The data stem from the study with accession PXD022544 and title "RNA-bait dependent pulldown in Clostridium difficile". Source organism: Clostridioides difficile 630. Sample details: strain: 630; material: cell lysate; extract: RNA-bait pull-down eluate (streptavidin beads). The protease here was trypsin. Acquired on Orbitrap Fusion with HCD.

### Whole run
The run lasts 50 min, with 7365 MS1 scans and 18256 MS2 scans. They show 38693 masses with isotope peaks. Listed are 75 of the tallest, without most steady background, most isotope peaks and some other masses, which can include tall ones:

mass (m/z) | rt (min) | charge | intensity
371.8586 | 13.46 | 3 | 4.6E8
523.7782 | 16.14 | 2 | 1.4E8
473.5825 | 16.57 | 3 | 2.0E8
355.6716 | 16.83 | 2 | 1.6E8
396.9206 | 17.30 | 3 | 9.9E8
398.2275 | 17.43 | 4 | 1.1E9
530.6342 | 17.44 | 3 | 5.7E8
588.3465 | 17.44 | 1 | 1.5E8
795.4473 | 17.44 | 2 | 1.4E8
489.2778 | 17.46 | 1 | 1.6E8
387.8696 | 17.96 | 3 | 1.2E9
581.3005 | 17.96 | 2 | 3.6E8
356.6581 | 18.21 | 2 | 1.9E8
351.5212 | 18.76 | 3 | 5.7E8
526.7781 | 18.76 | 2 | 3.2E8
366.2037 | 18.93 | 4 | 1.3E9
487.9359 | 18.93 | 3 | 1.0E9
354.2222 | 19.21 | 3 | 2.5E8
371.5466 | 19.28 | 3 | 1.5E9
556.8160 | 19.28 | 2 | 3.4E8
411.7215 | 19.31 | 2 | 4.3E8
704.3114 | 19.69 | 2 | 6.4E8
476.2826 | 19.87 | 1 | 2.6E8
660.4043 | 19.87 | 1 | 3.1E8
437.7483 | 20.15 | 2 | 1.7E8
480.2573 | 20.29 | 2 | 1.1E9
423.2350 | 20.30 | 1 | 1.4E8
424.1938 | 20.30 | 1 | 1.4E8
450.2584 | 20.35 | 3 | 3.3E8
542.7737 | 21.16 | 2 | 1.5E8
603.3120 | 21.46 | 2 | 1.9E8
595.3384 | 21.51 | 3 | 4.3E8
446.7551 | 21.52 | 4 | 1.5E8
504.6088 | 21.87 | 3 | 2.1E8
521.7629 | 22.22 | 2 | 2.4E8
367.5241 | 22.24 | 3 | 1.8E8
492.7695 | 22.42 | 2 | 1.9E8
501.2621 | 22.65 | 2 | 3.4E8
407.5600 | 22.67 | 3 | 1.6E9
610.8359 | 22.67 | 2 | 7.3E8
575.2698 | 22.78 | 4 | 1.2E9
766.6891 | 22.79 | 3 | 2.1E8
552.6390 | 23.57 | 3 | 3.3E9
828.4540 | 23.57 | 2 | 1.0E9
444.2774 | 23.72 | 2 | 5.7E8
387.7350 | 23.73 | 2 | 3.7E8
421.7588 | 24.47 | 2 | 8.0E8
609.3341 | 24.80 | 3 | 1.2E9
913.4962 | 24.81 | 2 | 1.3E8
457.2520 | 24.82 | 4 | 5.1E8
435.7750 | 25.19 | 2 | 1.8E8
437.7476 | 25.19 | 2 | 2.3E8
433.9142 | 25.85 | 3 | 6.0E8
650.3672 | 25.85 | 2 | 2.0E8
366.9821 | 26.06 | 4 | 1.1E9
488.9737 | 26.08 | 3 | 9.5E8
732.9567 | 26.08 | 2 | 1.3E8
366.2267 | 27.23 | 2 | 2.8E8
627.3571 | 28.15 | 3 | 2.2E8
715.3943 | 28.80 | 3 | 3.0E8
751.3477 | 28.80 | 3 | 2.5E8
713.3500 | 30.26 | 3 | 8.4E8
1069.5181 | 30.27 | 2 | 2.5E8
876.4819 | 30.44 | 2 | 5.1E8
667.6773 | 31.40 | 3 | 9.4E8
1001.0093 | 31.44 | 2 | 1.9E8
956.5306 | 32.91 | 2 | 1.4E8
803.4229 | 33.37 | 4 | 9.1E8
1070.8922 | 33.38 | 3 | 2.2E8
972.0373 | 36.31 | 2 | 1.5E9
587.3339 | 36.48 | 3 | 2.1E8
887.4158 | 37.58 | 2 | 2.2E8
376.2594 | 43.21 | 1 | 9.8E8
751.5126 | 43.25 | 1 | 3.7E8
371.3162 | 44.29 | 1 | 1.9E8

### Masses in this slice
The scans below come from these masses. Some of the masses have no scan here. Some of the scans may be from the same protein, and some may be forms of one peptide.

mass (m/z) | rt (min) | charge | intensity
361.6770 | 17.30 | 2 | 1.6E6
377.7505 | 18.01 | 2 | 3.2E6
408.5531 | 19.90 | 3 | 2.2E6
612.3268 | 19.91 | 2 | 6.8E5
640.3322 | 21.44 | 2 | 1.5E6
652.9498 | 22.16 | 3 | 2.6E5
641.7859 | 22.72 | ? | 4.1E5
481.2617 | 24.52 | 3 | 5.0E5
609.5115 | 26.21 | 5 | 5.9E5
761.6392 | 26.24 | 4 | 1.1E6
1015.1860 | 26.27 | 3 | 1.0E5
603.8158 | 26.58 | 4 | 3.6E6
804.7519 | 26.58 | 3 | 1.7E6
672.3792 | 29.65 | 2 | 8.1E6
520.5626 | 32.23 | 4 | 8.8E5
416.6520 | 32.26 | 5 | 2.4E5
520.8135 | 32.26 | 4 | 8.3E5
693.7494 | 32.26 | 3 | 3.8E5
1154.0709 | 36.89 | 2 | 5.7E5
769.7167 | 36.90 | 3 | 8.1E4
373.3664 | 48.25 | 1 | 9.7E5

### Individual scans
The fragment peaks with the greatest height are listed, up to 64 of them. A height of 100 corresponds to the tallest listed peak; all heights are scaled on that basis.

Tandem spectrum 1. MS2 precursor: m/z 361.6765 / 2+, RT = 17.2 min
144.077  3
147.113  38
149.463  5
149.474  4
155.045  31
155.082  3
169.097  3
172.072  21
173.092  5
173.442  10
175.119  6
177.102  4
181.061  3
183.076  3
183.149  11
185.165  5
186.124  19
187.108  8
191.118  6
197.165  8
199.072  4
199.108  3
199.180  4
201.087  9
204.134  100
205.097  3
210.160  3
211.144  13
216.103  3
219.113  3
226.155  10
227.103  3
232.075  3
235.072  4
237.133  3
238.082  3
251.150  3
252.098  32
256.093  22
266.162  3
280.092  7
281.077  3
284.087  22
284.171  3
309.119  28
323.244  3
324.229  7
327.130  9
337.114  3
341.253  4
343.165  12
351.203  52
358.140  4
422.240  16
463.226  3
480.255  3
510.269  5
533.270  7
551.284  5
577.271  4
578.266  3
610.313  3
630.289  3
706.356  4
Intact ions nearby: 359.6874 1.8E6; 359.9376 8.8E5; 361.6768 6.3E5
Top hit: GNEAFGK
P(correct): 98%
Alternatives: nothing close
From: Ferredoxin/flavodoxin oxidoreductase,alpha subunit (CD630_01160, Q18CK8)
Annotated peaks:
147.113  y1
204.134  y2
351.203  y3
422.240  y4
551.284  y5
172.072  b2
186.124  y2-H2O
187.108  y2-NH3
533.270  y5-H2O
155.045  b2-NH3
284.087  b3-NH3
144.077  a2
173.092  internal EA-CO
177.102  internal FG-CO
183.076  internal EA-H2O
191.118  internal AF-CO
201.087  internal EA
205.097  internal FG
219.113  internal AF

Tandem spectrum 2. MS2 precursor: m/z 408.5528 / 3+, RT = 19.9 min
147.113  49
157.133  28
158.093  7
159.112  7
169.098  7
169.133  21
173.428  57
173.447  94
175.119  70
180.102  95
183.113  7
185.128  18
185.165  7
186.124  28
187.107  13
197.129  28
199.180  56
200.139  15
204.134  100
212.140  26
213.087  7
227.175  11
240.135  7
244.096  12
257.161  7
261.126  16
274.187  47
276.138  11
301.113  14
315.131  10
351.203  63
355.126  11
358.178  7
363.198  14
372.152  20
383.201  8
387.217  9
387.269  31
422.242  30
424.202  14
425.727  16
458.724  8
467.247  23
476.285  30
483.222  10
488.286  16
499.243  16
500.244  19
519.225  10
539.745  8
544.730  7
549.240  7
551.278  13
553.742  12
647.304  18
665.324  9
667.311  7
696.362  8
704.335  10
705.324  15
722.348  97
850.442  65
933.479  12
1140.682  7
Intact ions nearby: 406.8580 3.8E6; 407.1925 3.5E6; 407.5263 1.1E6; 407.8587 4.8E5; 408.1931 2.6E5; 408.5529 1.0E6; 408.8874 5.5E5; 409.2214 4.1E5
Against scan 1, the neutral mass is about 501.30 Da heavier. Shared peaks include scan 1's y1, y2, y3, y4 and y5.
Top hit: ILM[+15.9949]KGNEAFGK
P(correct): 99%
Alternatives: nothing close
From: Ferredoxin/flavodoxin oxidoreductase,alpha subunit (CD630_01160, Q18CK8)
Annotated peaks:
147.113  y1
204.134  y2
351.203  y3
422.242  y4
551.278  y5
665.324  y6
722.348  y7
850.442  y8
425.727  y8++
499.243  y9++
227.175  b2
186.124  y2-H2O
187.107  y2-NH3
704.335  y7-H2O
705.324  y7-NH3
933.479  y9-CH4SO
467.247  y9-CH4SO++
199.180  a2
387.217  precursor-CH4SO+++
301.113  internal GNE
315.131  internal NEA
372.152  internal GNEA

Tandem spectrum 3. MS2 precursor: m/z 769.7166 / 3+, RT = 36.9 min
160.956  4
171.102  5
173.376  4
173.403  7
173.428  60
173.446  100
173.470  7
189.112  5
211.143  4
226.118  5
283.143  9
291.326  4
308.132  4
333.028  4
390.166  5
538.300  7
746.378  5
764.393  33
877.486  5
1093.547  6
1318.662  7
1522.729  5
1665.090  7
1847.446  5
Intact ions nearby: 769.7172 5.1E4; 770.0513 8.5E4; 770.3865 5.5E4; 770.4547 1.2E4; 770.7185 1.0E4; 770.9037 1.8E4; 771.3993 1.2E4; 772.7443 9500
Top hit: YFFGYPITPQSELPEYLSR
P(correct): 90%
Alternatives: nothing close
From: Ferredoxin/flavodoxin oxidoreductase,alpha subunit (CD630_01160, Q18CK8)
Annotated peaks:
538.300  y4
764.393  y6
877.486  y7
1093.547  y9
1318.662  y11
746.378  y6-H2O
283.143  a2
390.166  internal PEY

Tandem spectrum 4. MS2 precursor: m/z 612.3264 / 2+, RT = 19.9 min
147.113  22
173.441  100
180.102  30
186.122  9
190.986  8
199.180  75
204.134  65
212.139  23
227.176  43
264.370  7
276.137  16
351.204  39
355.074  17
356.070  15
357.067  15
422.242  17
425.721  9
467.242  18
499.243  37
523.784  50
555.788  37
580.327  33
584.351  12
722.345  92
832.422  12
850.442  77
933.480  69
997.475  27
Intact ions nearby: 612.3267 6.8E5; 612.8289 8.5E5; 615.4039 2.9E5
Same neutral mass as scan 2, in a different charge state and at about the same time. Shared peaks include scan 2's y1, y2, y3, y4, y7, y8, y8++ and y9++.
Top hit: ILM[+15.9949]KGNEAFGK
P(correct): 99%
Alternatives: nothing close
From: Ferredoxin/flavodoxin oxidoreductase,alpha subunit (CD630_01160, Q18CK8)
Annotated peaks:
147.113  y1
204.134  y2
351.204  y3
422.242  y4
722.345  y7
850.442  y8
425.721  y8++
997.475  y9
499.243  y9++
555.788  y10++
227.176  b2
186.122  y2-H2O
832.422  y8-H2O
933.480  y9-CH4SO
467.242  y9-CH4SO++
523.784  y10-CH4SO++
199.180  a2
580.327  precursor-CH4SO++
276.137  internal M[+15.9949]K

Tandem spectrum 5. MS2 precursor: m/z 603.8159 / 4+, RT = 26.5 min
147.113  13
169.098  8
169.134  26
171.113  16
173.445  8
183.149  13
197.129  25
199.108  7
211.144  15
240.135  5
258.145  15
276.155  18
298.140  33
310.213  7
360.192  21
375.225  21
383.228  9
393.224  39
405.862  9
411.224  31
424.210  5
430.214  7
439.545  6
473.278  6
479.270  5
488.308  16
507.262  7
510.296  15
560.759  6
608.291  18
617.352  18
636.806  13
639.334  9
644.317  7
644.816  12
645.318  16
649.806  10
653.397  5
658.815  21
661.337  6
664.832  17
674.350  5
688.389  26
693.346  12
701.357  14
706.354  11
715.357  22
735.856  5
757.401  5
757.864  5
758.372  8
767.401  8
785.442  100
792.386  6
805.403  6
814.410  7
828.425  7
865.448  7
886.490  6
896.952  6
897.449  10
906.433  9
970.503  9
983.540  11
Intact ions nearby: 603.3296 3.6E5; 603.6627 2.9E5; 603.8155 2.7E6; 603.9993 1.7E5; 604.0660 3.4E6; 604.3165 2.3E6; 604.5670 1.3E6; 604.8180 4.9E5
Top hit: LPVYFHGRPGGM[+15.9949]TPTPAEIVEK
P(correct): 99%
Alternatives: nothing close
From: Ferredoxin/flavodoxin oxidoreductase,alpha subunit (CD630_01160, Q18CK8)
Annotated peaks:
147.113  y1
276.155  y2
375.225  y3
488.308  y4
617.352  y5
688.389  y6
785.442  y7
393.224  y7++
886.490  y8
983.540  y9
828.425  y16++
896.952  y17++
211.144  b2
310.213  b3
473.278  b4
757.401  b6
664.832  b12++
715.357  b13++
258.145  y2-H2O
706.354  b13-H2O++
805.403  b15-H2O++
183.149  a2
169.098  internal PA
169.134  internal PV-CO
171.113  internal TP-CO
197.129  internal PV
199.108  internal TP
298.140  internal PAE
360.192  internal PVY
411.224  internal PAEI
507.262  internal PVYF
510.296  internal PAEIV
639.334  internal PAEIVE
644.317  internal PVYFH
897.449  y17++ isotope

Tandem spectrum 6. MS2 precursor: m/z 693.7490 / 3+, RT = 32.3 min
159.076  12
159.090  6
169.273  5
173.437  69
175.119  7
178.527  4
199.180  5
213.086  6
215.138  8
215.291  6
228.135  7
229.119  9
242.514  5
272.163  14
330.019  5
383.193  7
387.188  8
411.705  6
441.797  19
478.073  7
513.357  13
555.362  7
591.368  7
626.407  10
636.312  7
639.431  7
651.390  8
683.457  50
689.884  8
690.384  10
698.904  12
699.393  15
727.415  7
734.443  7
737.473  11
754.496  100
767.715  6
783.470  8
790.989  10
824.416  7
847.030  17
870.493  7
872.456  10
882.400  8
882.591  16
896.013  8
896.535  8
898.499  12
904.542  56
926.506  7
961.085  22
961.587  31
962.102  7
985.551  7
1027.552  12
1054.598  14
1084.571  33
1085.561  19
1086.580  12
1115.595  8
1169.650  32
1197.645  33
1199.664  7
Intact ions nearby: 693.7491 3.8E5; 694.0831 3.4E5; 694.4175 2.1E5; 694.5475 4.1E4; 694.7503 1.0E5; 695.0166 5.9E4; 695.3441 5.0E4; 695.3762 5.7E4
Top hit: SAIDILREEGIKAGLIRPK
P(correct): 99%
Alternatives: nothing close
From: Ferredoxin/flavodoxin oxidoreductase,alpha subunit (CD630_01160, Q18CK8)
Annotated peaks:
513.357  y4
683.457  y6
754.496  y7
882.591  y8
441.797  y8++
591.368  y11++
847.030  y15++
904.542  y16++
961.085  y17++
159.076  b2
272.163  b3
387.188  b4
898.499  b8
1027.552  b9
1084.571  b10
1197.645  b11
698.904  b13++
727.415  b14++
737.473  y7-NH3
896.013  y16-NH3++
689.884  b13-H2O++
690.384  b13-NH3++
1169.650  a11
229.119  internal ID
961.587  y17++ isotope

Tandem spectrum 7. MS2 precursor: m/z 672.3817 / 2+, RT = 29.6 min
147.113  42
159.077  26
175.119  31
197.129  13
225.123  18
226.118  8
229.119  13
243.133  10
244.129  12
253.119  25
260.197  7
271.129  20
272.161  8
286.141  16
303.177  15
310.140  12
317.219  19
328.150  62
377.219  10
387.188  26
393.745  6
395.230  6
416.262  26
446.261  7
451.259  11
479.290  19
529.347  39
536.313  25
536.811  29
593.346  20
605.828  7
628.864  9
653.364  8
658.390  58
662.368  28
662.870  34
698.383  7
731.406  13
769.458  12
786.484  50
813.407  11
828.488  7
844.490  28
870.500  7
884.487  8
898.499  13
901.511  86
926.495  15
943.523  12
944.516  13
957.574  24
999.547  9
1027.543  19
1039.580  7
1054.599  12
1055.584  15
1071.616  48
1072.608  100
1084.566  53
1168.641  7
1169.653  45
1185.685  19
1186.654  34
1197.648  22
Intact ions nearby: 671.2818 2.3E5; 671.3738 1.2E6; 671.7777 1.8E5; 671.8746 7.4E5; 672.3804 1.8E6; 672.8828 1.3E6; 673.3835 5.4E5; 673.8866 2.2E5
Compared with scan 6, this peptide measures about 735.48 Da lighter. The peaks in common include that scan's b2, b3, b4, b8, b9, b10 and b11. Shifted by that mass, divided by the ion's charge: scan 6's y8 to 147.113 (y1 here), y15++ to 479.290 (y8++ here), y17++ to 593.346 (y10++ here).
Top hit: SAIDILREEGIK
P(correct): 99%
Alternatives: nothing close
From: Ferredoxin/flavodoxin oxidoreductase,alpha subunit (CD630_01160, Q18CK8)
Annotated peaks:
147.113  y1
260.197  y2
317.219  y3
446.261  y4
731.406  y6
844.490  y7
957.574  y8
479.290  y8++
1072.608  y9
1185.685  y10
593.346  y10++
628.864  y11++
159.077  b2
272.161  b3
387.188  b4
769.458  b7
898.499  b8
1027.543  b9
1084.566  b10
1197.648  b11
1054.599  y9-H2O
1055.584  y9-NH3
870.500  a8
999.547  a9
1169.653  a11

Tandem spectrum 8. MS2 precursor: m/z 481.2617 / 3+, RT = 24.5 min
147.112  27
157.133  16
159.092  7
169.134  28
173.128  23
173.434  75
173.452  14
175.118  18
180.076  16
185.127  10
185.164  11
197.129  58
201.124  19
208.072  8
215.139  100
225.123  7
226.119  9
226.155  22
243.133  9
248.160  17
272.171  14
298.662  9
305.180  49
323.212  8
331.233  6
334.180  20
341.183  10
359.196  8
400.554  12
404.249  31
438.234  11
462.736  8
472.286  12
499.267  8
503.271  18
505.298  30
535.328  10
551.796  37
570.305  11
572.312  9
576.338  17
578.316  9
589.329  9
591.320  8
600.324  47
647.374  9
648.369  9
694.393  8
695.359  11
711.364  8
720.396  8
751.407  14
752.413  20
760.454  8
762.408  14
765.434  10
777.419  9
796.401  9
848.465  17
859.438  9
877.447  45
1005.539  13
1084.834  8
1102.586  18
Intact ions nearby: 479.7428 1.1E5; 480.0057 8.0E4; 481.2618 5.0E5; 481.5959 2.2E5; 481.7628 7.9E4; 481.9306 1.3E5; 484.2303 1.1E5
Top hit: ELPPKDWATVGTK
P(correct): 99%
Alternatives: nothing close
From: Ferredoxin/flavodoxin oxidoreductase,alpha subunit (CD630_01160, Q18CK8)
Annotated peaks:
147.112  y1
248.160  y2
305.180  y3
404.249  y4
505.298  y5
576.338  y6
762.408  y7
877.447  y8
1005.539  y9
503.271  y9++
1102.586  y10
551.796  y10++
600.324  y11++
400.554  y11+++
243.133  b2
859.438  y8-H2O
591.320  y11-H2O++
225.123  b2-H2O
215.139  a2
173.128  internal TV-CO
201.124  internal TV
226.155  internal PK
341.183  internal PKD
438.234  internal PPKD
159.092  W immonium

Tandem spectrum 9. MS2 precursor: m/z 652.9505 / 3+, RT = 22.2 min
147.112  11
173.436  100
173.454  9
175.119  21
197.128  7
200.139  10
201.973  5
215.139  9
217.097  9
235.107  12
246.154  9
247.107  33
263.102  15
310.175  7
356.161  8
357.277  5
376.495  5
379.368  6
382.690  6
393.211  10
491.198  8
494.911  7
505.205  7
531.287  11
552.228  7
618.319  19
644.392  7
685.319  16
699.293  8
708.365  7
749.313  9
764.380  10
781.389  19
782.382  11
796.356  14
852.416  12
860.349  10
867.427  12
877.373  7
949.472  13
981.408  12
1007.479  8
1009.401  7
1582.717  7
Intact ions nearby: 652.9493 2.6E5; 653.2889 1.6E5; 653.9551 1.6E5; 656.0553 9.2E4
Top hit: FDAM[+15.9949]EKNEVQYEM[+15.9949]YK
P(correct): 90%
Alternatives: nothing close
From: Ferredoxin/flavodoxin oxidoreductase,alpha subunit (CD630_01160, Q18CK8)
Annotated peaks:
147.112  y1
310.175  y2
749.313  y5
877.373  y6
263.102  b2
491.198  b8++
393.211  y3-CH4SO
685.319  y5-CH4SO
860.349  y6-NH3
235.107  a2

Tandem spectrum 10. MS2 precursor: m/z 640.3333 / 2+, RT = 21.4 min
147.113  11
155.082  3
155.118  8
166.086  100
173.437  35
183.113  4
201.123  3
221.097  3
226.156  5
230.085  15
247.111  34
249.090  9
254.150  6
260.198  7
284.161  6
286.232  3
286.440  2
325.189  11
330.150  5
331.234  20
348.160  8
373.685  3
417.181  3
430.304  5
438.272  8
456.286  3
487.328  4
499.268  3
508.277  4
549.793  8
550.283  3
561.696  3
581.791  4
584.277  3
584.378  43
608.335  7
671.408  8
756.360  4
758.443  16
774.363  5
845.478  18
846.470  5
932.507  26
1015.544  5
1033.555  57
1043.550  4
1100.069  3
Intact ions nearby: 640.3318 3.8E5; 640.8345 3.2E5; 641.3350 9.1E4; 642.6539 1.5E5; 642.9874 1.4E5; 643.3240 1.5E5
Top hit: VM[+15.9949]TSSSSPGVALK
P(correct): 99%
Alternatives: nothing close
From: Ferredoxin/flavodoxin oxidoreductase,alpha subunit (CD630_01160, Q18CK8)
Annotated peaks:
147.113  y1
260.198  y2
331.234  y3
430.304  y4
487.328  y5
584.378  y6
671.408  y7
758.443  y8
845.478  y9
932.507  y10
1033.555  y11
247.111  b2
348.160  b3
1015.544  y11-H2O
508.277  y11-H2O++
581.791  y12-H2O++
183.113  b2-CH4SO
284.161  b3-CH4SO
330.150  b3-H2O
417.181  b4-H2O
608.335  precursor-CH4SO++
155.082  internal PG
221.097  internal M[+15.9949]T-CO
249.090  internal M[+15.9949]T
254.150  internal PGV
325.189  internal PGVA
438.272  internal PGVAL

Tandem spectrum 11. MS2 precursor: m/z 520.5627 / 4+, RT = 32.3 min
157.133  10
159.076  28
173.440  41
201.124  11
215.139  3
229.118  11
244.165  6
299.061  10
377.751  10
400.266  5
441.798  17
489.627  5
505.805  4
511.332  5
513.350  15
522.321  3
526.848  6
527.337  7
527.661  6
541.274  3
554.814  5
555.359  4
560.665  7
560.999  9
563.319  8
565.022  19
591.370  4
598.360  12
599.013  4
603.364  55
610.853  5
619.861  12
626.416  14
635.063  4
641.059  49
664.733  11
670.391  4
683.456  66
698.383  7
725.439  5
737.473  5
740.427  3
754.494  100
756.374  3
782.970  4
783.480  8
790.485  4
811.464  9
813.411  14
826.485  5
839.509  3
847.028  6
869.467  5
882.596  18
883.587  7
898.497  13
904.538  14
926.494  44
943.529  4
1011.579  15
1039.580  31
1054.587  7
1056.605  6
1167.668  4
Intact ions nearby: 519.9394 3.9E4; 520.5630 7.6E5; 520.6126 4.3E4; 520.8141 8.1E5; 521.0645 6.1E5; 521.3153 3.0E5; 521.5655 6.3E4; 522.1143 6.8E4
The same neutral mass as scan 6, in a different charge state and at about the same time. The peaks in common include that scan's y4, y6, y7, y8, y8++, y11++, y15++ and y16++.
Top hit: SAIDILREEGIKAGLIRPK
P(correct): 99%
Alternatives: nothing close
From: Ferredoxin/flavodoxin oxidoreductase,alpha subunit (CD630_01160, Q18CK8)
Annotated peaks:
244.165  y2
400.266  y3
513.350  y4
683.456  y6
754.494  y7
377.751  y7++
882.596  y8
441.798  y8++
526.848  y10++
591.370  y11++
489.627  y13+++
790.485  y14++
847.028  y15++
565.022  y15+++
904.538  y16++
603.364  y16+++
641.059  y17+++
664.733  y18+++
159.076  b2
898.497  b8
560.665  b16+++
737.473  y7-NH3
725.439  y13-NH3++
201.124  internal ID-CO
229.118  internal ID
560.999  b16+++ isotope

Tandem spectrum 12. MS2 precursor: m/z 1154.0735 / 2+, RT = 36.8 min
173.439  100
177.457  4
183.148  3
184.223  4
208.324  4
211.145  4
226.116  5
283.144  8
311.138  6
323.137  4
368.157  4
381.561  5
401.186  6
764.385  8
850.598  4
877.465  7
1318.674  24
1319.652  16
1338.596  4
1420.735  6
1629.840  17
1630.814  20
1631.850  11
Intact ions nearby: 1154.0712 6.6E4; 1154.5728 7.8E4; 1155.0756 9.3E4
Top hit: YFFGYPITPQSELPEYLSR
P(correct): 90%
Alternatives: nothing close
From: Ferredoxin/flavodoxin oxidoreductase,alpha subunit (CD630_01160, Q18CK8)
Annotated peaks:
764.385  y6
877.465  y7
1318.674  y11
1629.840  y14
311.138  b2
283.144  a2
368.157  internal FGY

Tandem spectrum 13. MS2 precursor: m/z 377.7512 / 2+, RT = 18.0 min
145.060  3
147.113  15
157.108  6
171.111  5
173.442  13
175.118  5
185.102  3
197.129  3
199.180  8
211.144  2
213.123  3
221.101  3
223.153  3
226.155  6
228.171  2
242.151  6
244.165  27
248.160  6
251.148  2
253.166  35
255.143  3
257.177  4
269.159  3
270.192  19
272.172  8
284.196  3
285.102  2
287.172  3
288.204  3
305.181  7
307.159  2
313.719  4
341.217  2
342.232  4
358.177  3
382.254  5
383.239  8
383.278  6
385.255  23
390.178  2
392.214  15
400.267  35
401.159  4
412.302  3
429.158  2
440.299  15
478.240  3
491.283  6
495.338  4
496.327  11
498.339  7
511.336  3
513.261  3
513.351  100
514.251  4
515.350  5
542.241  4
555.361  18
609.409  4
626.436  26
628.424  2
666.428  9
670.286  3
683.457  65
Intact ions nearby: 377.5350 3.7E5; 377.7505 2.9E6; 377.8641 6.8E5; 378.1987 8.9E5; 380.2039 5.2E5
Relative to scan 11, the neutral mass is about 1324.73 Da lighter. Recurring here: that scan's y2, y3, y4 and y6.
Top hit: AGLIRPK
P(correct): 99%
Alternatives: nothing close
From: Ferredoxin/flavodoxin oxidoreductase,alpha subunit (CD630_01160, Q18CK8)
Annotated peaks:
147.113  y1
244.165  y2
400.267  y3
513.351  y4
257.177  y4++
626.436  y5
313.719  y5++
683.457  y6
342.232  y6++
242.151  b3
511.336  b5
226.155  y2-H2O
382.254  y3-H2O
383.239  y3-NH3
495.338  y4-H2O
496.327  y4-NH3
609.409  y5-NH3
666.428  y6-NH3
171.111  internal GL
270.192  internal IR
284.196  internal GLI
383.278  internal LIR
440.299  internal GLIR

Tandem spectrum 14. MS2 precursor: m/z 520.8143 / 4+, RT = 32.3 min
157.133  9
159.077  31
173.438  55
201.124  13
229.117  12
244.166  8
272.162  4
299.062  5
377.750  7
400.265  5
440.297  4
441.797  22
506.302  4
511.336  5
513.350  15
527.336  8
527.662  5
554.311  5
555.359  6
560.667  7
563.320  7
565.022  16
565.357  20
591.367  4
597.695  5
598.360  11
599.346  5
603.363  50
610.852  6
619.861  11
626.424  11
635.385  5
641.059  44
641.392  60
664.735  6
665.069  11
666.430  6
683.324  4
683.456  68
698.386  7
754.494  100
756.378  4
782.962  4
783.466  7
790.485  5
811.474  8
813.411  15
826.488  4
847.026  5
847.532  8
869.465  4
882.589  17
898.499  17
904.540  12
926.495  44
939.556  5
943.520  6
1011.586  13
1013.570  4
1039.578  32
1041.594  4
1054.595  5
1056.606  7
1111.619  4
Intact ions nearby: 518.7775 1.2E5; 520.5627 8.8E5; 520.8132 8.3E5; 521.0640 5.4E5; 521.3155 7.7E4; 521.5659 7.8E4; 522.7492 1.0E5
Top hit: SAIDILREEGIKAGLIRPK with an M+1 precursor
P(correct): 99%
Alternatives: nothing close
From: Ferredoxin/flavodoxin oxidoreductase,alpha subunit (CD630_01160, Q18CK8)
Annotated peaks:
244.166  y2
400.265  y3
513.350  y4
683.456  y6
754.494  y7
377.750  y7++
882.589  y8
441.797  y8++
591.367  y11++
790.485  y14++
847.026  y15++
565.022  y15+++
904.540  y16++
603.363  y16+++
641.059  y17+++
664.735  y18+++
159.077  b2
272.162  b3
898.499  b8
560.667  b16+++
666.430  y6-NH3
201.124  internal ID-CO
229.117  internal ID
440.297  internal GLIR
565.357  y15+++ isotope
641.392  y17+++ isotope
665.069  y18+++ isotope
847.532  y15++ isotope

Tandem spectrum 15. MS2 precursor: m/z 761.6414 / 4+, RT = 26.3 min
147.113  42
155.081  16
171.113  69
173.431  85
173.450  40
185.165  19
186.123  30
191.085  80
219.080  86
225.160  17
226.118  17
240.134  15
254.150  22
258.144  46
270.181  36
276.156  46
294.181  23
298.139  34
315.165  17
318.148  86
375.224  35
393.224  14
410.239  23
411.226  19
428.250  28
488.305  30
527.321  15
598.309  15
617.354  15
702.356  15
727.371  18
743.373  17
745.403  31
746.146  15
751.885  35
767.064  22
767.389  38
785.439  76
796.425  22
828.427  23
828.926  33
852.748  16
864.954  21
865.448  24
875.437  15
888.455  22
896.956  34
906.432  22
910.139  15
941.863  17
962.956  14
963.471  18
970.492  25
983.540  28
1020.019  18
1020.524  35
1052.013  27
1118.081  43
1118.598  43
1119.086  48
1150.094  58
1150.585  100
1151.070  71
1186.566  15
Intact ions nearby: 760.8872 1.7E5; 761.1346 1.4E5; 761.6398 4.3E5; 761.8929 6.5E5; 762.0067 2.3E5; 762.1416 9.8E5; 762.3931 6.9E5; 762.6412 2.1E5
Relative to scan 5, the neutral mass is about 631.30 Da heavier. Recurring here: scan 5's y3, y4, y5, y7, y7++, y9, y16++ and y17++.
Top hit: M[+15.9949]AVEGKLPVYFHGRPGGM[+15.9949]TPTPAEIVEK
P(correct): 98%
Alternatives: nothing close
From: Ferredoxin/flavodoxin oxidoreductase,alpha subunit (CD630_01160, Q18CK8)
Annotated peaks:
147.113  y1
276.156  y2
375.224  y3
488.305  y4
617.354  y5
785.439  y7
393.224  y7++
983.540  y9
828.427  y16++
896.956  y17++
598.309  y17+++
970.492  y18++
1052.013  y19++
1150.094  y21++
767.064  y21+++
219.080  b2
318.148  b3
745.403  b7
852.748  b24+++
258.144  y2-H2O
796.425  y16-CH4SO++
864.954  y17-CH4SO++
888.455  y17-NH3++
1020.019  y19-CH4SO++
1118.081  y21-CH4SO++
155.081  b2-CH4SO
254.150  b3-CH4SO
727.371  b7-H2O
191.085  a2
171.113  internal AV
186.123  internal GK
298.139  internal PAE
315.165  internal EGK
411.226  internal PAEI
428.250  internal EGKL
828.926  y16++ isotope
865.448  y17-CH4SO++ isotope
1020.524  y19-CH4SO++ isotope

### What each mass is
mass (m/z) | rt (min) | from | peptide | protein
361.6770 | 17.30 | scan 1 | GNEAFGK | Ferredoxin/flavodoxin oxidoreductase,alpha subunit (Q18CK8)
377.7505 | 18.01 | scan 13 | AGLIRPK | Ferredoxin/flavodoxin oxidoreductase,alpha subunit (Q18CK8)
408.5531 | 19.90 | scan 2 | ILM[+15.9949]KGNEAFGK | Ferredoxin/flavodoxin oxidoreductase,alpha subunit (Q18CK8)
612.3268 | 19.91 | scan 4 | ILM[+15.9949]KGNEAFGK | Ferredoxin/flavodoxin oxidoreductase,alpha subunit (Q18CK8)
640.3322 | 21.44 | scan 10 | VM[+15.9949]TSSSSPGVALK | Ferredoxin/flavodoxin oxidoreductase,alpha subunit (Q18CK8)
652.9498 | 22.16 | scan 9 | FDAM[+15.9949]EKNEVQYEM[+15.9949]YK | Ferredoxin/flavodoxin oxidoreductase,alpha subunit (Q18CK8)
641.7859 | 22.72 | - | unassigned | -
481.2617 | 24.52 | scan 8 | ELPPKDWATVGTK | Ferredoxin/flavodoxin oxidoreductase,alpha subunit (Q18CK8)
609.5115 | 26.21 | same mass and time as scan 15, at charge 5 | M[+15.9949]AVEGKLPVYFHGRPGGM[+15.9949]TPTPAEIVEK | Ferredoxin/flavodoxin oxidoreductase,alpha subunit (Q18CK8)
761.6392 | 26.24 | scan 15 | M[+15.9949]AVEGKLPVYFHGRPGGM[+15.9949]TPTPAEIVEK | Ferredoxin/flavodoxin oxidoreductase,alpha subunit (Q18CK8)
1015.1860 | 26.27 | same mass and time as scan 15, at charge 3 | M[+15.9949]AVEGKLPVYFHGRPGGM[+15.9949]TPTPAEIVEK | Ferredoxin/flavodoxin oxidoreductase,alpha subunit (Q18CK8)
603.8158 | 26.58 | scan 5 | LPVYFHGRPGGM[+15.9949]TPTPAEIVEK | Ferredoxin/flavodoxin oxidoreductase,alpha subunit (Q18CK8)
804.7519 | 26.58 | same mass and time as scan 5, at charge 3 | LPVYFHGRPGGM[+15.9949]TPTPAEIVEK | Ferredoxin/flavodoxin oxidoreductase,alpha subunit (Q18CK8)
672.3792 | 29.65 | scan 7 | SAIDILREEGIK | Ferredoxin/flavodoxin oxidoreductase,alpha subunit (Q18CK8)
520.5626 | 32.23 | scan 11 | SAIDILREEGIKAGLIRPK | Ferredoxin/flavodoxin oxidoreductase,alpha subunit (Q18CK8)
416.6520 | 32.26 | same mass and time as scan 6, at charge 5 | SAIDILREEGIKAGLIRPK | Ferredoxin/flavodoxin oxidoreductase,alpha subunit (Q18CK8)
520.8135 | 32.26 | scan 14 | SAIDILREEGIKAGLIRPK with an M+1 precursor | Ferredoxin/flavodoxin oxidoreductase,alpha subunit (Q18CK8)
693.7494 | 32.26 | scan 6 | SAIDILREEGIKAGLIRPK | Ferredoxin/flavodoxin oxidoreductase,alpha subunit (Q18CK8)
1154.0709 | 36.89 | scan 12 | YFFGYPITPQSELPEYLSR | Ferredoxin/flavodoxin oxidoreductase,alpha subunit (Q18CK8)
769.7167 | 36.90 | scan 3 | YFFGYPITPQSELPEYLSR | Ferredoxin/flavodoxin oxidoreductase,alpha subunit (Q18CK8)
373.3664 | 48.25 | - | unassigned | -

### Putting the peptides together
- Scans 1, 2, 3, 4, 5, 6, 7, 8, 9, 10, 11, 12, 13, 14 and 15: 11 peptides of Ferredoxin/flavodoxin oxidoreductase,alpha subunit (CD630_01160, Q18CK8). These scans cover residues 4-14, 23-41, 73-85, 189-201, 230-244, 264-282 and 317-344 of its 359 residues.